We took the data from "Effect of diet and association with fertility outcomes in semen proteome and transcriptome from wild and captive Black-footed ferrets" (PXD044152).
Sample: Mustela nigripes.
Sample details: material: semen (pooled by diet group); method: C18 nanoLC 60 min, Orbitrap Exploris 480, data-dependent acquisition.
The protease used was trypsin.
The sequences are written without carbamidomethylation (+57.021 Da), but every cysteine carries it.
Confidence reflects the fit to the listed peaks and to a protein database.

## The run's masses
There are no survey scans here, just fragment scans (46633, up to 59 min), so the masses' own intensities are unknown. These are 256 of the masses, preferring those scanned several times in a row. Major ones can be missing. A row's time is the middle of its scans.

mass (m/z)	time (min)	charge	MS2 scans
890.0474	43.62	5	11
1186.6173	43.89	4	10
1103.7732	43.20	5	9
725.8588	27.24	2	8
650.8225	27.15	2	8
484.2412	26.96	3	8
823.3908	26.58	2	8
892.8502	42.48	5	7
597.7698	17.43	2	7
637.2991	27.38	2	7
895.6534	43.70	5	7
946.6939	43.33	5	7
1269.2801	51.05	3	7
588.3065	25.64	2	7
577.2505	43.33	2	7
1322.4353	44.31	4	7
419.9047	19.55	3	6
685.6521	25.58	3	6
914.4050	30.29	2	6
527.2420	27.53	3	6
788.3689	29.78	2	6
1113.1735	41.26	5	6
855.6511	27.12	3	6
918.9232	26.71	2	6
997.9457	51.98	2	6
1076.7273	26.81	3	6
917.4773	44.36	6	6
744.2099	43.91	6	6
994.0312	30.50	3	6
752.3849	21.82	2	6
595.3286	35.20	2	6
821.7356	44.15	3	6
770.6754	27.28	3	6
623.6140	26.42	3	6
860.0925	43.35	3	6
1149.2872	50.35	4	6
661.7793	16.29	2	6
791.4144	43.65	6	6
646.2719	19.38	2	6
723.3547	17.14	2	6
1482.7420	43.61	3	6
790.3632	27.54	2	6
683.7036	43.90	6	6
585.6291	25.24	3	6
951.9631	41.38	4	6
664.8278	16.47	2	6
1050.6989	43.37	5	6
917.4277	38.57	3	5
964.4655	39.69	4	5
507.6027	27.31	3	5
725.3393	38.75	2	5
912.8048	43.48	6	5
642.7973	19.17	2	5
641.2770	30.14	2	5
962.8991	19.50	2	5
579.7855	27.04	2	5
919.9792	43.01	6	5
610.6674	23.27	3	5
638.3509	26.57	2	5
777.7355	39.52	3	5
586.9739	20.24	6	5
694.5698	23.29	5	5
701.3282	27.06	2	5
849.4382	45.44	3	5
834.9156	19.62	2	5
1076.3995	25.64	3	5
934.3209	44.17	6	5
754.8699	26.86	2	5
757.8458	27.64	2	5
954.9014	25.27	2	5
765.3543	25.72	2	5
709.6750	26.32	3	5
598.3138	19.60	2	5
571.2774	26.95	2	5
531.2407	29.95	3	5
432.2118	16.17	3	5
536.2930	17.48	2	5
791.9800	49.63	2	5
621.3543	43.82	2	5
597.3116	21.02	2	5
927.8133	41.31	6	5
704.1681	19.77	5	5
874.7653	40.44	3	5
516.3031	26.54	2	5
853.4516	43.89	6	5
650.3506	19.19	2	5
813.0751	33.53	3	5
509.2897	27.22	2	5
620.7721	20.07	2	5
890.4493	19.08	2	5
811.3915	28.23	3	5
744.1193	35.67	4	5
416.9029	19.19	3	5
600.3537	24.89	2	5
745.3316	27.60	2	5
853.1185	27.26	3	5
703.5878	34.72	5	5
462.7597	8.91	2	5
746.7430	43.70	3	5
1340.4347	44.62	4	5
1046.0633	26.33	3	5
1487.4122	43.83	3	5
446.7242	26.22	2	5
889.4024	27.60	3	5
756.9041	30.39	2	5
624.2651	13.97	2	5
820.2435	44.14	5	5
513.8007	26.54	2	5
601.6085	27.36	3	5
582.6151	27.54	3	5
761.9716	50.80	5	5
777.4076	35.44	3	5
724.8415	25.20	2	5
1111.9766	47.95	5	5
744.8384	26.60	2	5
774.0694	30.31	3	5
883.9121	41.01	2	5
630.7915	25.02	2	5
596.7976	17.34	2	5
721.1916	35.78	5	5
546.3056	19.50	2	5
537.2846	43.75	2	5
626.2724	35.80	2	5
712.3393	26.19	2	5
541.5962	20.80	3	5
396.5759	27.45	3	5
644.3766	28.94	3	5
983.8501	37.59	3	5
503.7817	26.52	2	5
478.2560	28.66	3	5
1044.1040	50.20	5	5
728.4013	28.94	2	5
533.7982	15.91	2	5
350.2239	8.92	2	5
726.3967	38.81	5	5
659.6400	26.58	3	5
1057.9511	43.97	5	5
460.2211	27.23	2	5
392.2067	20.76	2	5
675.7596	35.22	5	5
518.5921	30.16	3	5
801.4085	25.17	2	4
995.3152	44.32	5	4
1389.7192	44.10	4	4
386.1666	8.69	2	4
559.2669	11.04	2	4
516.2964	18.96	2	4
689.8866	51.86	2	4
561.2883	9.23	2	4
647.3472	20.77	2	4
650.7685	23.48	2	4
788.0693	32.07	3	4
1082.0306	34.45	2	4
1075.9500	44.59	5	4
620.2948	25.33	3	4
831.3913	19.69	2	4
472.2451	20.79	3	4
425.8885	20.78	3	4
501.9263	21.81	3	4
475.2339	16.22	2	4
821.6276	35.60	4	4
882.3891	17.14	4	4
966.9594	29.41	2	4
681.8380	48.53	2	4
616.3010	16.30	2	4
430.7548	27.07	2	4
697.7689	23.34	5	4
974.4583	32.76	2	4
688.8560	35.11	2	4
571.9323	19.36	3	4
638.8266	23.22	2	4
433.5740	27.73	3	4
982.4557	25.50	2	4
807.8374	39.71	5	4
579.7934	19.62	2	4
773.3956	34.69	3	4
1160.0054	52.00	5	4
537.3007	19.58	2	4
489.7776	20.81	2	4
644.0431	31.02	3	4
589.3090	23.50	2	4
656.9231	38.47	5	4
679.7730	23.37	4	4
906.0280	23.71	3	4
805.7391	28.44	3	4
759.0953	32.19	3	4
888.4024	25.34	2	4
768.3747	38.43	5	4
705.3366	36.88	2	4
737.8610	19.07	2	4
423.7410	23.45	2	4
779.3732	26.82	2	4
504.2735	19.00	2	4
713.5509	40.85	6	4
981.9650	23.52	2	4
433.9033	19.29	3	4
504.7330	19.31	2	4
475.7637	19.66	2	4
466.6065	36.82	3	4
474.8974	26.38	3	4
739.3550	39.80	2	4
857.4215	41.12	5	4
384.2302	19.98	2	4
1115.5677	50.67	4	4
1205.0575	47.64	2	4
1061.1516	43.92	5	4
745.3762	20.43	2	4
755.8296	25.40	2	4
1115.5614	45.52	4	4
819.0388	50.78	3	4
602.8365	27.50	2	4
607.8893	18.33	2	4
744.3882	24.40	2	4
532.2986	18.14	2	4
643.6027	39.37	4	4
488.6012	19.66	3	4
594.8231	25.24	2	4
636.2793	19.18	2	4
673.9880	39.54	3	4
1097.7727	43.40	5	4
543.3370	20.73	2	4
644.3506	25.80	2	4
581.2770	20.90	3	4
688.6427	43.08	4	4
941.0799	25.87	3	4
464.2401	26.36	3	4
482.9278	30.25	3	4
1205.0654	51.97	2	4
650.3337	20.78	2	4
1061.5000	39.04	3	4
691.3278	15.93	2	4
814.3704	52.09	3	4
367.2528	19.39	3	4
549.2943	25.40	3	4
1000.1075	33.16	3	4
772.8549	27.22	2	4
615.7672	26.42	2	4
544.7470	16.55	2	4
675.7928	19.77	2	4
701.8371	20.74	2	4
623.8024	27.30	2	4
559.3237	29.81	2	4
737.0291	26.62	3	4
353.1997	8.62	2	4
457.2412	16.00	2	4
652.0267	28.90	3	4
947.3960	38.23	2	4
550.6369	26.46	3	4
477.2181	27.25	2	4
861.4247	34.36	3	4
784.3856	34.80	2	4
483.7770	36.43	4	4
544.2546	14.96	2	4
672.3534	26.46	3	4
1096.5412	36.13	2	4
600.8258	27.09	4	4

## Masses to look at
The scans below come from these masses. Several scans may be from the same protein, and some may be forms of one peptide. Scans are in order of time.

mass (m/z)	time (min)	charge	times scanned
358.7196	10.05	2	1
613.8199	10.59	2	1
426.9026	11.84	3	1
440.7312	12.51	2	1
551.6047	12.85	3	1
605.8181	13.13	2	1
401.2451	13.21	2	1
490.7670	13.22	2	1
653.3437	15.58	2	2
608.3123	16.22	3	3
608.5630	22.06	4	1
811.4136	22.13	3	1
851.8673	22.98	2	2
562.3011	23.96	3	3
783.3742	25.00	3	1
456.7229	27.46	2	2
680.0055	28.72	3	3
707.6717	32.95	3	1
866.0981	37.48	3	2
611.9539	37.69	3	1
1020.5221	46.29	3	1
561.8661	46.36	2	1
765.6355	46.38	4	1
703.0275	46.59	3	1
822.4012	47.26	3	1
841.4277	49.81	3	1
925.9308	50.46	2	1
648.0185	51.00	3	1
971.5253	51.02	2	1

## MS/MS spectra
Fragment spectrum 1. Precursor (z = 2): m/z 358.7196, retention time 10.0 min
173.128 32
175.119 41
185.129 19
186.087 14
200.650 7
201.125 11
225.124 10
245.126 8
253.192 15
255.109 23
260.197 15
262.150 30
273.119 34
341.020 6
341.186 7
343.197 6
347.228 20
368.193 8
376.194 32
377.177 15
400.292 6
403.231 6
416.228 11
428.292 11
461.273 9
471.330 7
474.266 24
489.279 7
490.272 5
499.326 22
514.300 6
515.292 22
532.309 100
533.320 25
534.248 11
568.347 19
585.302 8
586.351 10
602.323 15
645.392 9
Best match: AIANSLK
How sure: 0.98
What each peak is: 532.31 [y5], 273.12 [internal ANS], 255.11 [internal ANS-H2O], 347.23 [y3], 185.13 [b2], 260.20 [y2], 645.39 [y6], 461.27 [y4], 514.30 [y5-H2O]

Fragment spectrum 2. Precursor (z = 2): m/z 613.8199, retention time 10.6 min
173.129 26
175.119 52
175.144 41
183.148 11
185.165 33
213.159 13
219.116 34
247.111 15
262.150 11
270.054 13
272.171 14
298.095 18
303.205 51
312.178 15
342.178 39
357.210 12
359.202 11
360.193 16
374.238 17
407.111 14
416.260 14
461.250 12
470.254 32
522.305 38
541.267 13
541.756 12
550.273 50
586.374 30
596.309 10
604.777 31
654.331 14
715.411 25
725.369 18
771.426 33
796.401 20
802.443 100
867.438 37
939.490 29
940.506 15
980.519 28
Best match: M(ox)VLAAAGGVEHR
How sure: 0.99
What each peak is: 175.12 [y1], 867.44 [y9], 219.12 [a2], 980.52 [y10], 796.40 [y8], 725.37 [y7], 360.19 [b3], 312.18 [y2], 247.11 [b2], 654.33 [y6]

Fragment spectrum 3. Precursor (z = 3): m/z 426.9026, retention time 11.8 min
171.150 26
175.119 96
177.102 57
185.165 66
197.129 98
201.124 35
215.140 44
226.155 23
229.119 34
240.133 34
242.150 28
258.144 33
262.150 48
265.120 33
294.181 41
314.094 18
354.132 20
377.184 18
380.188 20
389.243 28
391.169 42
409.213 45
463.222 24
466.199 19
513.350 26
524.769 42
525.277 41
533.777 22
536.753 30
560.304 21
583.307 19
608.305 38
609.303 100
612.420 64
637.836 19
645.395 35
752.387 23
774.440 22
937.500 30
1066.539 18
Best match: IVEYEKQLEK
How sure: 0.99
What each peak is: 185.17 [a2], 524.77 [y8-H2O++], 645.40 [y5], 258.14 [y2-H2O], 937.50 [y7], 389.24 [y3], 774.44 [y6], 533.78 [y8++], 583.31 [y9++], 1066.54 [y8]

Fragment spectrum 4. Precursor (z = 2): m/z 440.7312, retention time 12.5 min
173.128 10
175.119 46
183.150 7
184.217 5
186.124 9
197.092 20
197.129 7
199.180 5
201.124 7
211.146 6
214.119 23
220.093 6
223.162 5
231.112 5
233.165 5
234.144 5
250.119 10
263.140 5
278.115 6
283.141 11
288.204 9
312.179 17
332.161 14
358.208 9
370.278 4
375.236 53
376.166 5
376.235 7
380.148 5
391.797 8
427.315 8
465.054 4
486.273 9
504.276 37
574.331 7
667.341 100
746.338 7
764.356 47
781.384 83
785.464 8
Best match: VNYESLR
How sure: 0.99
What each peak is: 667.34 [y5], 781.38 [y6], 375.24 [y3], 764.36 [y6-NH3], 175.12 [y1], 504.28 [y4], 214.12 [b2], 197.09 [b2-NH3], 250.12 [internal NY-CO], 173.13 [internal SL-CO], 186.12 [a2], 288.20 [y2], 358.21 [y3-NH3], 201.12 [internal SL], 278.12 [internal NY], 380.15 [internal YES]

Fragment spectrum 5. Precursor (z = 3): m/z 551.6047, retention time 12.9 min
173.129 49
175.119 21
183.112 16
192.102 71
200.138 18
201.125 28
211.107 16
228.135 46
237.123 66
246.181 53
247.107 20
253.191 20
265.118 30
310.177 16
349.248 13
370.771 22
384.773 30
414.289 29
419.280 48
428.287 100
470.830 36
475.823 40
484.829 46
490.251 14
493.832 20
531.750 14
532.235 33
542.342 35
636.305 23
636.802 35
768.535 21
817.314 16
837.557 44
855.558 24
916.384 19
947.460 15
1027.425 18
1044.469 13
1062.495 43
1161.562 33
Best match: YTVQVDAEEKEDVK
How sure: 0.90
What each peak is: 237.12 [a2], 246.18 [y2], 1062.50 [y9], 636.80 [y11-NH3++], 1161.56 [y10], 265.12 [b2], 636.31 [y11-H2O++], 247.11 [b2-H2O], 947.46 [y8], 490.25 [y4], 531.75 [y9++]

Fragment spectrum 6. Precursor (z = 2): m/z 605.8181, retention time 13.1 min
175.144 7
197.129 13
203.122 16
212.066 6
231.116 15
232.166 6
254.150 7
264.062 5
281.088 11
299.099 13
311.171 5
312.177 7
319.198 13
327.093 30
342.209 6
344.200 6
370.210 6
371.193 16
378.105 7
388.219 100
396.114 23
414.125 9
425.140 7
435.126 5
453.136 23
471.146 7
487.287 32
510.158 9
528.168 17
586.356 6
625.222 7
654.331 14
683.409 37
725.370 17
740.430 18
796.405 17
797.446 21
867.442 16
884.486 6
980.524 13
Relative to scan 2, this peptide measures about 16.00 Da lighter. The peaks in common include scan 2's y2, y6, y7, y8, y9 and y10.
Best match: MVLAAAGGVEHR
How sure: 0.90
What each peak is: 796.41 [y8], 725.37 [y7], 203.12 [a2], 867.44 [y9], 231.12 [b2], 654.33 [y6], 980.52 [y10], 312.18 [y2], 344.20 [b3]

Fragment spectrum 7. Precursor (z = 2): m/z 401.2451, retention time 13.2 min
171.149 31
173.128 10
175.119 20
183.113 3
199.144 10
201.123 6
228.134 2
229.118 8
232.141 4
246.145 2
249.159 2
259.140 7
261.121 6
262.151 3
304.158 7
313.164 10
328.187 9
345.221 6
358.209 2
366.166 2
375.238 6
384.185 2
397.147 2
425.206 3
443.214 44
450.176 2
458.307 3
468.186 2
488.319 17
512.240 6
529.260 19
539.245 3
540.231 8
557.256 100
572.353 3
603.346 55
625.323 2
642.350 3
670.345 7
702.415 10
Best match: VVDIVTR
How sure: 0.99
What each peak is: 603.35 [y5], 171.15 [a2], 175.12 [y1], 488.32 [y4], 702.42 [y6], 199.14 [b2], 328.19 [internal VDI], 259.14 [y2-NH3], 375.24 [y3], 358.21 [y3-NH3]

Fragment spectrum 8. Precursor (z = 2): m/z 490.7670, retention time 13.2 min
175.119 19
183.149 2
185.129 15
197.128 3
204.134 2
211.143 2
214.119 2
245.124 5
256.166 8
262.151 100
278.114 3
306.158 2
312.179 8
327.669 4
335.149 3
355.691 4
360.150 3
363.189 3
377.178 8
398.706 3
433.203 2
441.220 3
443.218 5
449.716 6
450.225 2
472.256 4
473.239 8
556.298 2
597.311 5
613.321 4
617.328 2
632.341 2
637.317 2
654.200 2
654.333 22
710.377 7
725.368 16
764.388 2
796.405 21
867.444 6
Relative to scan 6, the neutral mass is about 230.10 Da lighter. Shared peaks include scan 6's y2, y6, y7, y8 and y9.
Best match: LAAAGGVEHR
How sure: 0.99
What each peak is: 654.33 [y6], 796.41 [y8], 175.12 [y1], 725.37 [y7], 185.13 [b2], 256.17 [b3], 312.18 [y2], 867.44 [y9], 597.31 [y5], 327.67 [y6++], 363.19 [y7++], 398.71 [y8++], 441.22 [y3], 214.12 [internal AAA]

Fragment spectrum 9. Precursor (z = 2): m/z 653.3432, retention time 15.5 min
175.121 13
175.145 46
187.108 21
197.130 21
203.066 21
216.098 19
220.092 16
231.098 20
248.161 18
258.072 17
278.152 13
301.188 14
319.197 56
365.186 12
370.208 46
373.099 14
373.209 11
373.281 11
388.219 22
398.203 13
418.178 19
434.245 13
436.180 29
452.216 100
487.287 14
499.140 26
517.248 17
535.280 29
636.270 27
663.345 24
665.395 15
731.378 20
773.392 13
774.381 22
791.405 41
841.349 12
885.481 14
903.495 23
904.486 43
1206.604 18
Best match: VSSQLQQTWTK
How sure: 0.99
What each peak is: 370.21 [internal QLQ], 904.49 [y7], 791.41 [y6], 535.28 [y4], 663.35 [y5], 774.38 [y6-NH3], 187.11 [b2], 248.16 [y2], 1206.60 [y10], 773.39 [y6-H2O], 434.25 [y3]

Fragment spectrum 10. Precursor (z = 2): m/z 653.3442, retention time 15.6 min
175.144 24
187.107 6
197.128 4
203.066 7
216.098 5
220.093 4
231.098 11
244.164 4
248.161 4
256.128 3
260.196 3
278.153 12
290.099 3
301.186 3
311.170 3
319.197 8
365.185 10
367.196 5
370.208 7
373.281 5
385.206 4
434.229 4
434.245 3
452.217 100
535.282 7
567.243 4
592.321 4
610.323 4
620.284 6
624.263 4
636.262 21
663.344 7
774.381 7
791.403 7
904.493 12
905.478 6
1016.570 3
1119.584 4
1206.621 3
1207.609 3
Same precursor as scan 9 and at about the same time. Recurring here: scan 9's b2, y2, y3, y4, y5, y6, y7 and y10.
Best match: VSSQLQQTWTK
How sure: 0.99
What each peak is: 904.49 [y7], 791.40 [y6], 535.28 [y4], 663.34 [y5], 774.38 [y6-NH3], 187.11 [b2], 1119.58 [y9], 248.16 [y2], 434.25 [y3], 256.13 [b3-H2O], 1206.62 [y10]

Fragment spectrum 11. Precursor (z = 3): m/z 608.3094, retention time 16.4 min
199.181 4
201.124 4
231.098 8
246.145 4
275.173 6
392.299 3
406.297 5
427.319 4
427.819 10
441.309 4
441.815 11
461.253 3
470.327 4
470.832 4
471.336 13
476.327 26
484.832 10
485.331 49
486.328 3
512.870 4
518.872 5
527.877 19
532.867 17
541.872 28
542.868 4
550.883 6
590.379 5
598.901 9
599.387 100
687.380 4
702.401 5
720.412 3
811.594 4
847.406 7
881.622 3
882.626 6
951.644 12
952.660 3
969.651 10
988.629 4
Best match: no peptide assigned

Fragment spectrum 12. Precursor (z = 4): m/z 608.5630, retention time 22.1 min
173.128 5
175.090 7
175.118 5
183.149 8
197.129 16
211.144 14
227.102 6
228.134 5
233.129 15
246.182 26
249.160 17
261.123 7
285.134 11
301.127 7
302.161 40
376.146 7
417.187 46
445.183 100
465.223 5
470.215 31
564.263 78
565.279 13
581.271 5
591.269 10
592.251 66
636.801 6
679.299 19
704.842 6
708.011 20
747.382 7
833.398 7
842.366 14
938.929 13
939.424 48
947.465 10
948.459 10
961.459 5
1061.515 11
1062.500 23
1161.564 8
Against scan 5, the neutral mass is about 778.43 Da heavier. The peaks in common include that scan's y2, y8, y9 and y10.
Best match: IPVPEDKYTVQVDAEEKEDVK
How sure: 0.90
What each peak is: 246.18 [y2], 1062.50 [y9], 708.01 [y18+++], 211.14 [b2], 1061.52 [y18++], 948.46 [y16++], 947.47 [y8], 183.15 [a2], 1161.56 [y10], 747.38 [y6], 636.80 [y11-NH3++]

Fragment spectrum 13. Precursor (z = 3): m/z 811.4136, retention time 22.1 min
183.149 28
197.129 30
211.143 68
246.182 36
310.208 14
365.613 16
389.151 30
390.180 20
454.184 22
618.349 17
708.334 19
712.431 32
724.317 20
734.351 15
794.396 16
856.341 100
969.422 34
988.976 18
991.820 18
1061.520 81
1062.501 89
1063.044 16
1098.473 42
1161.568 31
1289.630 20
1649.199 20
Best match: IPVPEDKYTVQVDAEEKEDVK isolated at M+1
How sure: 0.90
What each peak is: 1062.50 [y9], 1061.52 [y18++], 211.14 [b2], 246.18 [y2], 1161.57 [y10], 197.13 [internal PV], 183.15 [a2], 1289.63 [y11], 618.35 [y5]

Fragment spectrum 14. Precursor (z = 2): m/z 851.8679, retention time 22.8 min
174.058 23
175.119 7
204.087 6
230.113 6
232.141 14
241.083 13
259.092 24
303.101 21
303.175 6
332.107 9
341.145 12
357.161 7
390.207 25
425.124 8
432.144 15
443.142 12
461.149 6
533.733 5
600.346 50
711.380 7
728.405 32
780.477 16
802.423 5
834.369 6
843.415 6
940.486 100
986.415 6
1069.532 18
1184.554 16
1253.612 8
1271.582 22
Best match: (ac)-MEESDEPDQPISAGR
How sure: 0.99
What each peak is: 940.49 [y9], 600.35 [y6], 728.41 [y7], 390.21 [y4], 259.09 [internal EE], 174.06 [b1], 1271.58 [y12], 303.10 [b2], 1069.53 [y10], 1184.55 [y11], 432.14 [b3], 232.14 [y2], 241.08 [internal EE-H2O], 341.15 [internal PDQ], 332.11 [internal ESD], 175.12 [y1], 711.38 [y7-NH3], 461.15 [internal EESD], 303.18 [y3]

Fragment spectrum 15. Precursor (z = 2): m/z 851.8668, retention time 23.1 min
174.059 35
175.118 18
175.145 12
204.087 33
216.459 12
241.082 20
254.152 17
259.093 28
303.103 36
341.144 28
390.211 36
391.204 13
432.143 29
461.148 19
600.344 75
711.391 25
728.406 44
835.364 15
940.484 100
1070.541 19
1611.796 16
The same precursor as scan 14 and at about the same time. Shared peaks include that scan's b1, b2, b3, y1, y4, y6, y7 and y9.
Best match: (ac)-MEESDEPDQPISAGR
How sure: 0.99
What each peak is: 940.48 [y9], 600.34 [y6], 728.41 [y7], 390.21 [y4], 303.10 [b2], 174.06 [b1], 432.14 [b3], 259.09 [internal EE], 341.14 [internal PDQ], 241.08 [internal EE-H2O], 461.15 [internal EESD], 175.12 [y1]

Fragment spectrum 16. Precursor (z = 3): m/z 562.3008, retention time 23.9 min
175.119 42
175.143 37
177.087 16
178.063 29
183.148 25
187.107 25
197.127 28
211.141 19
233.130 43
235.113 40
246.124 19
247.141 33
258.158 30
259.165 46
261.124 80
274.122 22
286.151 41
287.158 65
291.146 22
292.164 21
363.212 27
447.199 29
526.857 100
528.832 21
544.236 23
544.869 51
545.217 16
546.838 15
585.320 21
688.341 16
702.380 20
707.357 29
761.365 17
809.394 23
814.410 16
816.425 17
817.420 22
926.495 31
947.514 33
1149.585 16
Best match: KYPYWPHKPIENL
How sure: 0.35
Other possibilities: other, probability 0.65
What each peak is: 947.51 [y8], 292.16 [b2], 585.32 [y5]

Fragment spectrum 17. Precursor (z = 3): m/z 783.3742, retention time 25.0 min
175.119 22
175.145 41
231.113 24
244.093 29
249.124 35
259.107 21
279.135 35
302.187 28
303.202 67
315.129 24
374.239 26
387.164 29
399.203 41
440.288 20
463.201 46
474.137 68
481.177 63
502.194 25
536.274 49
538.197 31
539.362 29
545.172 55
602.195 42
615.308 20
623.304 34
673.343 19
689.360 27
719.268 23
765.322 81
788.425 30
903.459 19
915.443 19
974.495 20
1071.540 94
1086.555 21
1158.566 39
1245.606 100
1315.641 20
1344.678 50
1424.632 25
Best match: EFQDAGEQVVSSPADVAEKADR
How sure: 0.90
What each peak is: 1245.61 [y12], 1071.54 [y10], 1344.68 [y13], 536.27 [y10++], 1158.57 [y11], 249.12 [a2], 623.30 [y12++], 788.43 [y7], 387.16 [b3-H2O], 244.09 [internal DAG], 689.36 [y6], 502.19 [b4-H2O], 315.13 [internal QDA], 175.12 [y1], 259.11 [b2-H2O], 974.50 [y9], 903.46 [y8]

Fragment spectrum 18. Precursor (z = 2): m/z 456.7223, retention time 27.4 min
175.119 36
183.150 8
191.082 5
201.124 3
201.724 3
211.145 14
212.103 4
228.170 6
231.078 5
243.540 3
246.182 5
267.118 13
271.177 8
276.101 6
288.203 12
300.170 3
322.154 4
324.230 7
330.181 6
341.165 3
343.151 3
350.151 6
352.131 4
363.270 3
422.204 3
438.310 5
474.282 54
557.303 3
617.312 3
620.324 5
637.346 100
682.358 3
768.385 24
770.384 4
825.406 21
Best match: SGMYWLR
How sure: 0.99
What each peak is: 637.35 [y4], 474.28 [y3], 175.12 [y1], 768.39 [y5], 825.41 [y6], 288.20 [y2], 271.18 [y2-NH3], 350.15 [internal YW], 276.10 [b3], 620.32 [y4-NH3], 322.15 [internal YW-CO], 352.13 [internal GMY], 300.17 [internal WL]

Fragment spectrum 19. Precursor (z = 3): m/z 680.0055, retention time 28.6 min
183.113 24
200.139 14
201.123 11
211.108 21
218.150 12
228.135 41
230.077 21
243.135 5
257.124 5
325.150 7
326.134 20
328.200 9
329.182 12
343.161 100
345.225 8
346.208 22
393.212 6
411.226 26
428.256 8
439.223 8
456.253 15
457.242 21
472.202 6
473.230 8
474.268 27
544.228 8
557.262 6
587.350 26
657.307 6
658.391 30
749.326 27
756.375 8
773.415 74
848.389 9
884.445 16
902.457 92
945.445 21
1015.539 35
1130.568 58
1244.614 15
Best match: NALVAHLDGTTPVCEDIGR
How sure: 0.55
Other possibilities: NLAVAHLDGTTPVCEDIGR, probability 0.05; other, probability 0.40
These differ by one swap of neighbours.
What each peak is (top candidate): 749.33 [y6], 945.45 [y8], 328.20 [y3-NH3], 848.39 [y7], 345.23 [y3], 473.23 [y8++]
Further peaks fit a co-eluting peptide: LNDLEDALQQAK (2+, m/z 679.35): 218.15 [y2], 228.14 [b2], 343.16 [b3], 346.21 [y3], 474.27 [y4], 587.35 [y5], 658.39 [y6], 773.42 [y7], 902.46 [y8], 1015.54 [y9], 1130.57 [y10], 1244.61 [y11]

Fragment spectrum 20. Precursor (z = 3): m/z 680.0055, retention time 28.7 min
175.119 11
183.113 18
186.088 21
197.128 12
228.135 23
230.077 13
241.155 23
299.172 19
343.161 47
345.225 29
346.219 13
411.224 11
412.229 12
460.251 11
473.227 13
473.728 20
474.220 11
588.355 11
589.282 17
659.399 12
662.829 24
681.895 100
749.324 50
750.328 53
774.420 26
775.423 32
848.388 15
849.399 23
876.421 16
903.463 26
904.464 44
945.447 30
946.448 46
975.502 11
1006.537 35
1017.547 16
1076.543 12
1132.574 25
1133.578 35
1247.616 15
Best match: NALVAHLDGTTPVCEDIGR
How sure: 0.90
What each peak is: 749.32 [y6], 945.45 [y8], 345.23 [y3], 186.09 [b2], 299.17 [b3], 848.39 [y7], 473.23 [y8++], 1076.54 [b11-NH3], 175.12 [y1], 975.50 [b10-NH3], 460.25 [y4]

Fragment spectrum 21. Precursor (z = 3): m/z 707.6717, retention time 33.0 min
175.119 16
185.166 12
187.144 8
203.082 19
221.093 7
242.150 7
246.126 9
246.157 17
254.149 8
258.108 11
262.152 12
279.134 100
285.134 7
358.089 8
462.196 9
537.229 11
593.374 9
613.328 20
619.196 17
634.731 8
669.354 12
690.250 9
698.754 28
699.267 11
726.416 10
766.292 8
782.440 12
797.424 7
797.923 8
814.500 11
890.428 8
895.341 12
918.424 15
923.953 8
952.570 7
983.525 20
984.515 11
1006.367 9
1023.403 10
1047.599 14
Best match: ERDVILQELQENDACMR isolated at M+2
How sure: 0.99
What each peak is: 613.33 [b5], 983.53 [b8], 175.12 [y1], 895.34 [y7], 537.23 [y4], 726.42 [b6], 1023.40 [y8], 1006.37 [y8-NH3], 766.29 [y6]

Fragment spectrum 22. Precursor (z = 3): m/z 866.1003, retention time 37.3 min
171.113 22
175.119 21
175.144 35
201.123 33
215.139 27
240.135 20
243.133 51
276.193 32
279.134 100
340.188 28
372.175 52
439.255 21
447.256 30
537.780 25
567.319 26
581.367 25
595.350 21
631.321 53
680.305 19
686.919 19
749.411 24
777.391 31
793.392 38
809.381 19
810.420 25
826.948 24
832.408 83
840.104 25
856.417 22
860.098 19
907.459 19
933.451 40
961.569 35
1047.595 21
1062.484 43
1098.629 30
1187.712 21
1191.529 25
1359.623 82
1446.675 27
Best match: IEEVPIEVQLSPAEETPTEEASAK
How sure: 0.90
What each peak is: 832.41 [y8], 1359.62 [y13], 372.18 [b3], 243.13 [b2], 1062.48 [y10], 933.45 [y9], 201.12 [y2-NH3], 340.19 [internal PIE], 1446.68 [y14], 215.14 [a2], 810.42 [b7], 1191.53 [y11], 439.26 [internal EVPI], 860.10 [precursor-H2O+++], 680.31 [y13++]

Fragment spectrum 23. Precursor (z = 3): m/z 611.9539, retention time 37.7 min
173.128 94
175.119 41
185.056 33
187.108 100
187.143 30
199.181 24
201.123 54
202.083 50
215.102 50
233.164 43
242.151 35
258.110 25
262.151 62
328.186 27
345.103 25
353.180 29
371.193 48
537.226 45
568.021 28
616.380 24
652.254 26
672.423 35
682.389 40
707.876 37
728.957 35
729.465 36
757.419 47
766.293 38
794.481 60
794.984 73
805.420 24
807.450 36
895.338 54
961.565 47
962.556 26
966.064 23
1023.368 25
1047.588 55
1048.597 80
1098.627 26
Best match: DVILQELQENDACMR
How sure: 0.99
What each peak is: 187.11 [a2], 895.34 [y7], 215.10 [b2], 371.19 [internal LQE], 537.23 [y4], 175.12 [y1], 766.29 [y6], 353.18 [internal LQE-H2O], 328.19 [b3], 652.25 [y5]

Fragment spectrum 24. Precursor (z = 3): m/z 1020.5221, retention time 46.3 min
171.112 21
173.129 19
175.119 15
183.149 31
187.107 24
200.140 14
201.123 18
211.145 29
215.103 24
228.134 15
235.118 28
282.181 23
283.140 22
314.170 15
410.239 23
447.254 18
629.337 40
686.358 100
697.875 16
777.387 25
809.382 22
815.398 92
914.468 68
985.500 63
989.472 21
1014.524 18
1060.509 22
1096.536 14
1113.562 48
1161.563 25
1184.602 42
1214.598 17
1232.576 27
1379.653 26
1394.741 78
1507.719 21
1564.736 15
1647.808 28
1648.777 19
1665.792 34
Best match: DVVFDYLHATAFQGTPLAQAVEGPSGNVR
How sure: 0.90
What each peak is: 686.36 [y7], 815.40 [y8], 1394.74 [y14], 914.47 [y9], 985.50 [y10], 1113.56 [y11], 1184.60 [y12], 629.34 [y6], 1665.79 [b15], 183.15 [internal PL-CO], 211.15 [internal PL], 1379.65 [b12], 1161.56 [b10], 215.10 [b2], 187.11 [a2], 410.24 [internal PLAQ], 282.18 [internal PLA], 1060.51 [b9], 989.47 [b8], 171.11 [internal AV], 1507.72 [b13], 1648.78 [b15-NH3], 697.88 [y14++], 314.17 [b3], 175.12 [y1], 1564.74 [b14], 1096.54 [y11-NH3]

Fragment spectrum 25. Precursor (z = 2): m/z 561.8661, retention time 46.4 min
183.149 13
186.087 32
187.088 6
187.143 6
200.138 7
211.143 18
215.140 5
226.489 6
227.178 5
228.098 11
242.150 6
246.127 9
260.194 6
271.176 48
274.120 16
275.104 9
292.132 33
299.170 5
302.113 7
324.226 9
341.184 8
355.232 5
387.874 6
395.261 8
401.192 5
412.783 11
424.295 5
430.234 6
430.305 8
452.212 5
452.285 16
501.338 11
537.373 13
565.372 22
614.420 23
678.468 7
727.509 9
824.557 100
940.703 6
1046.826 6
Best match: AGGIPLLAGLLK
How sure: 0.99
What each peak is: 824.56 [y8], 271.18 [a4], 186.09 [b3], 614.42 [y6], 565.37 [internal PLLAGL], 452.29 [internal PLLAG], 412.78 [y8++], 501.34 [y5], 324.23 [internal IPL], 727.51 [y7], 430.31 [y4], 395.26 [internal PLLA], 242.15 [internal LAG], 260.19 [y2], 355.23 [internal LLAG], 299.17 [b4]

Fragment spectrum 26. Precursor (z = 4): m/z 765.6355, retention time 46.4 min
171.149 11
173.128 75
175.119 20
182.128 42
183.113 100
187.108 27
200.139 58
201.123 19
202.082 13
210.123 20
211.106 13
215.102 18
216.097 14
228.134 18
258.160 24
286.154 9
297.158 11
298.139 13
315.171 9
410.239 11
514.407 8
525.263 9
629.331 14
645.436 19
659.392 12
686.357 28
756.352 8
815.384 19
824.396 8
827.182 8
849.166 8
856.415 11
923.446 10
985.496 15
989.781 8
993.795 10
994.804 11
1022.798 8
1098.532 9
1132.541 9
The same neutral mass as scan 24, in a different charge state and at about the same time. The peaks in common include scan 24's b2, y1, y6, y7 and y10.
Best match: DVVFDYLHATAFQGTPLAQAVEGPSGNVR
How sure: 0.60
Other possibilities: other, probability 0.40
What each peak is: 686.36 [y7], 187.11 [a2], 175.12 [y1], 215.10 [b2], 985.50 [y10], 629.33 [y6], 315.17 [y6++], 824.40 [b15-H2O++]

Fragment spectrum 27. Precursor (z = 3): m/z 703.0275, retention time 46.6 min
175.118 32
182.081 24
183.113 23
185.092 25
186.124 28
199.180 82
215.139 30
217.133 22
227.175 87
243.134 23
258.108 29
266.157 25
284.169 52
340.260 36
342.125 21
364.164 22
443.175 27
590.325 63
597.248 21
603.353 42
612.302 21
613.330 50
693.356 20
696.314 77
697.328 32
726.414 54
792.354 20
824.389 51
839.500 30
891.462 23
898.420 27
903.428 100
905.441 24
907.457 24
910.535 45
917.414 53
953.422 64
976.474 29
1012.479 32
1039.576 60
Best match: TPEDPGVQELEALIDTIHK isolated at M+2
How sure: 0.70
Other possibilities: TPEDPGVQ(deam)ELEALIDTIHK isolated at M+1, probability 0.25
Deamidation and a 13C precursor both add about 1 Da.
What each peak is (top candidate): 696.31 [b7], 953.42 [b9], 1039.58 [y9], 726.41 [y6], 284.17 [y2], 824.39 [b8], 613.33 [y5], 910.54 [y8], 839.50 [y7], 443.18 [b4], 597.25 [b6]

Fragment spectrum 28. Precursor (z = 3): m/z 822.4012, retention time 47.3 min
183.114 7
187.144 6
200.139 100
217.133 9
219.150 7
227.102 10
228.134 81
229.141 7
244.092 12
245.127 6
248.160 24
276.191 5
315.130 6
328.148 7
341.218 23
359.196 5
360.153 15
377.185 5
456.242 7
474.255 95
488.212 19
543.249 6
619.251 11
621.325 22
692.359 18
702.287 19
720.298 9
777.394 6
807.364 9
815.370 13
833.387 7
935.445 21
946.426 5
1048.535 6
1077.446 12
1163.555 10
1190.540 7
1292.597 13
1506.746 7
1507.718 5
Best match: NIIPFDQMTIEDLNEAFPETK
How sure: 0.99
What each peak is: 200.14 [a2], 474.26 [y4], 228.13 [b2], 248.16 [y2], 341.22 [b3], 621.33 [y5], 935.45 [y8], 488.21 [internal PFDQ], 692.36 [y6], 360.15 [internal PFD], 1292.60 [y11], 244.09 [internal DQ], 619.25 [internal PFDQM], 227.10 [internal PE], 1163.56 [y10], 217.13 [internal PF-CO], 720.30 [internal PFDQMT], 328.15 [internal PET], 456.24 [y4-H2O], 245.13 [internal PF], 315.13 [internal NEA], 1048.54 [y9], 359.20 [y3-H2O]

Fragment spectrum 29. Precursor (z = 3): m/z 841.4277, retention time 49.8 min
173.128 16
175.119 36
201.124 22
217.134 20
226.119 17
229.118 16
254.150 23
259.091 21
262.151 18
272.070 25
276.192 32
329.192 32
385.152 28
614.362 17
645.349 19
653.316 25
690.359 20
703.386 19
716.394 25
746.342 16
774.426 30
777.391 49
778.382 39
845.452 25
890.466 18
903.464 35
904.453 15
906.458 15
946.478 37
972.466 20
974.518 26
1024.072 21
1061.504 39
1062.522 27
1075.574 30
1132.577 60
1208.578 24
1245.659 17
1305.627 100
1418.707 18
Best match: ICNNMLLAISM(ox)IGTAEAMNLGIR
How sure: 0.75
Other possibilities: ICNNM(ox)LLAISMIGTAEAMNLGIR, probability 0.15
The doubt is over which residue is modified.
What each peak is (top candidate): 1132.58 [y11], 175.12 [y1], 903.46 [y8], 1075.57 [y10], 774.43 [y7], 974.52 [y9], 703.39 [y6], 1245.66 [y12], 746.34 [b6]
Further peaks fit a co-eluting peptide: EEIFGPVMSILPFDTEAEVLER (3+, m/z 841.09): 259.09 [b2], 716.39 [y6], 946.48 [y8], 1061.50 [y9], 1208.58 [y10], 1305.63 [y11], 1418.71 [y12]

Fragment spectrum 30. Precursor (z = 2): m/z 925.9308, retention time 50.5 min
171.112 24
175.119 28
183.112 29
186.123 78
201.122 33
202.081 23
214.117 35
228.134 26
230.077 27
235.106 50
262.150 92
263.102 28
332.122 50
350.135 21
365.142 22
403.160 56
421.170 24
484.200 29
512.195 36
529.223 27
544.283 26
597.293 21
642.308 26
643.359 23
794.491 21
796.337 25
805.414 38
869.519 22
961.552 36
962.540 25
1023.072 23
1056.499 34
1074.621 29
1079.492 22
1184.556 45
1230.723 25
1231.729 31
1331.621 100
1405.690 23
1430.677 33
Best match: DFSAVFQFLREEESF
How sure: 0.99
What each peak is: 1331.62 [y10], 403.16 [b4-H2O], 235.11 [a2], 332.12 [b3-H2O], 1184.56 [y9], 1056.50 [y8], 1430.68 [y11], 263.10 [b2], 796.34 [y6], 421.17 [b4], 350.14 [b3]

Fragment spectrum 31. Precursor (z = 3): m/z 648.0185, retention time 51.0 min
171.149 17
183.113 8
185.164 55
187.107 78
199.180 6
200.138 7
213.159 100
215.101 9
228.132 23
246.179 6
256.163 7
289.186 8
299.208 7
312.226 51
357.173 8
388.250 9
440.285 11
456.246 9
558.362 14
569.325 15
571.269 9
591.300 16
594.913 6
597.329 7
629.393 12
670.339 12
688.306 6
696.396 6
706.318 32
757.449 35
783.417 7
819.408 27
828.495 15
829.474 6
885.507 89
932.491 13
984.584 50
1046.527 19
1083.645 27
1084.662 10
Best match: DVGGLEVLINLLDTDEVK
How sure: 0.99
What each peak is: 187.11 [a2], 706.32 [y6], 819.41 [y7], 228.13 [internal GGL], 1046.53 [y9], 591.30 [y5], 932.49 [y8], 670.34 [b7], 440.29 [internal VLIN], 571.27 [b6], 215.10 [b2], 357.17 [internal GGLE], 783.42 [b8], 246.18 [y2], 688.31 [y6-H2O]
Further peaks fit a co-eluting peptide: VIVVGAGAAGLVAAK (2+, m/z 648.41): 213.16 [b2], 289.19 [y3], 312.23 [b3], 388.25 [y4], 558.36 [y6], 629.39 [y7], 757.45 [y9], 885.51 [y11], 984.58 [y12], 1083.65 [y13]

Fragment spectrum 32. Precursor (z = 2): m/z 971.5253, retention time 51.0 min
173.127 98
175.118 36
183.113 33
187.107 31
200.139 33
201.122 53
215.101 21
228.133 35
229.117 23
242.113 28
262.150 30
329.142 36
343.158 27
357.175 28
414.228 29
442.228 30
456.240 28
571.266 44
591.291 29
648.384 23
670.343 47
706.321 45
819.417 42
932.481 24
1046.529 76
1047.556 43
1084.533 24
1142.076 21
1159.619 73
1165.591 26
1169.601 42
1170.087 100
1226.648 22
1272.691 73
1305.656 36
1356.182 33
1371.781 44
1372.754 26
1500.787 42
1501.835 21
Same neutral mass as scan 31, at another charge and at about the same time. The peaks in common include scan 31's b2, b6, b7, y5, y6, y7, y8 and y9.
Best match: DVGGLEVLINLLDTDEVK
How sure: 0.99
What each peak is: 1046.53 [y9], 1272.69 [y11], 1159.62 [y10], 201.12 [internal EV-CO], 670.34 [b7], 706.32 [y6], 1371.78 [y12], 571.27 [b6], 1500.79 [y13], 819.42 [y7], 329.14 [b4], 228.13 [internal IN], 200.14 [internal IN-CO], 187.11 [a2], 442.23 [b5], 591.29 [y5], 357.18 [internal GGLE], 456.24 [internal NLLD], 932.48 [y8], 229.12 [internal EV], 215.10 [b2]

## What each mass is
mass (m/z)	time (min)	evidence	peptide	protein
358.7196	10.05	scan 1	AIANSLK	ATP5PD
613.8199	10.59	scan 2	M(ox)VLAAAGGVEHR	UQCRC1
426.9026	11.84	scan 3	IVEYEKQLEK	ATP5PD
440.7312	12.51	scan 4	VNYESLR	FSCB
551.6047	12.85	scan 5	YTVQVDAEEKEDVK	ATP5PD
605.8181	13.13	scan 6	MVLAAAGGVEHR	UQCRC1
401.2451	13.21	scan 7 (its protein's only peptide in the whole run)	VVDIVTR	PSCA (rests on one peptide)
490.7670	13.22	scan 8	LAAAGGVEHR	UQCRC1
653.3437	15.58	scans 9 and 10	VSSQLQQTWTK	FSCB
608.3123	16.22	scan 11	unknown	-
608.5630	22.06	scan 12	IPVPEDKYTVQVDAEEKEDVK	ATP5PD
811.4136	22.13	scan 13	IPVPEDKYTVQVDAEEKEDVK isolated at M+1	ATP5PD
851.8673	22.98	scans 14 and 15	(ac)-MEESDEPDQPISAGR	FSCB
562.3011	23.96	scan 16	KYPYWPHKPIENL (only a guess)	ATP5PD, if the peptide is right
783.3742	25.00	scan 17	EFQDAGEQVVSSPADVAEKADR	HIBADH
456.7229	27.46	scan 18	SGMYWLR	UQCRC1
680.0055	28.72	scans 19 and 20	NALVAHLDGTTPVCEDIGR	UQCRC1
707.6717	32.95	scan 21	ERDVILQELQENDACMR isolated at M+2	UQCRC1
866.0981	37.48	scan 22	IEEVPIEVQLSPAEETPTEEASAK	FSCB
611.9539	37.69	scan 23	DVILQELQENDACMR	UQCRC1
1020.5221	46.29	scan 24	DVVFDYLHATAFQGTPLAQAVEGPSGNVR	UQCRC1
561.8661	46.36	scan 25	AGGIPLLAGLLK	ODAD2
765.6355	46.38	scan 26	DVVFDYLHATAFQGTPLAQAVEGPSGNVR (uncertain)	UQCRC1, if the peptide is right
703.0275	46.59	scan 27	TPEDPGVQELEALIDTIHK isolated at M+2 (uncertain)	EFHC1
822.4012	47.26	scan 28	NIIPFDQMTIEDLNEAFPETK	ATP5PD
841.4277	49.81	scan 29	ICNNMLLAISM(ox)IGTAEAMNLGIR (site uncertain)	HIBADH
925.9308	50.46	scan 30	DFSAVFQFLREEESF	HIBADH
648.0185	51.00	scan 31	DVGGLEVLINLLDTDEVK	ODAD2
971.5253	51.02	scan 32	DVGGLEVLINLLDTDEVK	ODAD2

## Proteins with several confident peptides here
- Scans 1, 3, 5, 12, 13 and 28: 5 peptides of ATP synthase peripheral stalk subunit d, mitochondrial (ATP5PD, M3YRI3, Mustela putorius). These scans cover residues 26-32, 79-99, 112-121 and 124-144 of its 161 residues. Scan 16 may belong here too.
- Scans 2, 6, 8, 18, 20, 21, 23 and 24: 7 peptides of Cytochrome b-c1 complex subunit 1, mitochondrial (UQCRC1, M3YSX0, Mustela putorius). These scans cover residues 164-209, 229-240, 397-415 and 473-479 of its 480 residues. Scans 19 and 26 may belong here too.
- Scans 4, 9, 10, 14, 15 and 22: 4 peptides of Fibrous sheath CABYR-binding protein (FSCB, A0A8U0RW20, Mustela putorius). These scans cover residues 1-15, 66-83 and 330-353 of its 819 residues.
- Scans 17, 29 and 30: 3 peptides of 3-hydroxyisobutyrate dehydrogenase (HIBADH, M3Y0H2, Mustela putorius). These scans cover residues 77-98, 210-232 and 322-336 of its 336 residues.
- Scans 25, 31 and 32: 2 peptides of Outer dynein arm-docking complex subunit 2 (ODAD2, A0A8U0SID8, Mustela putorius). These scans cover residues 492-509 and 631-642 of its 1044 residues.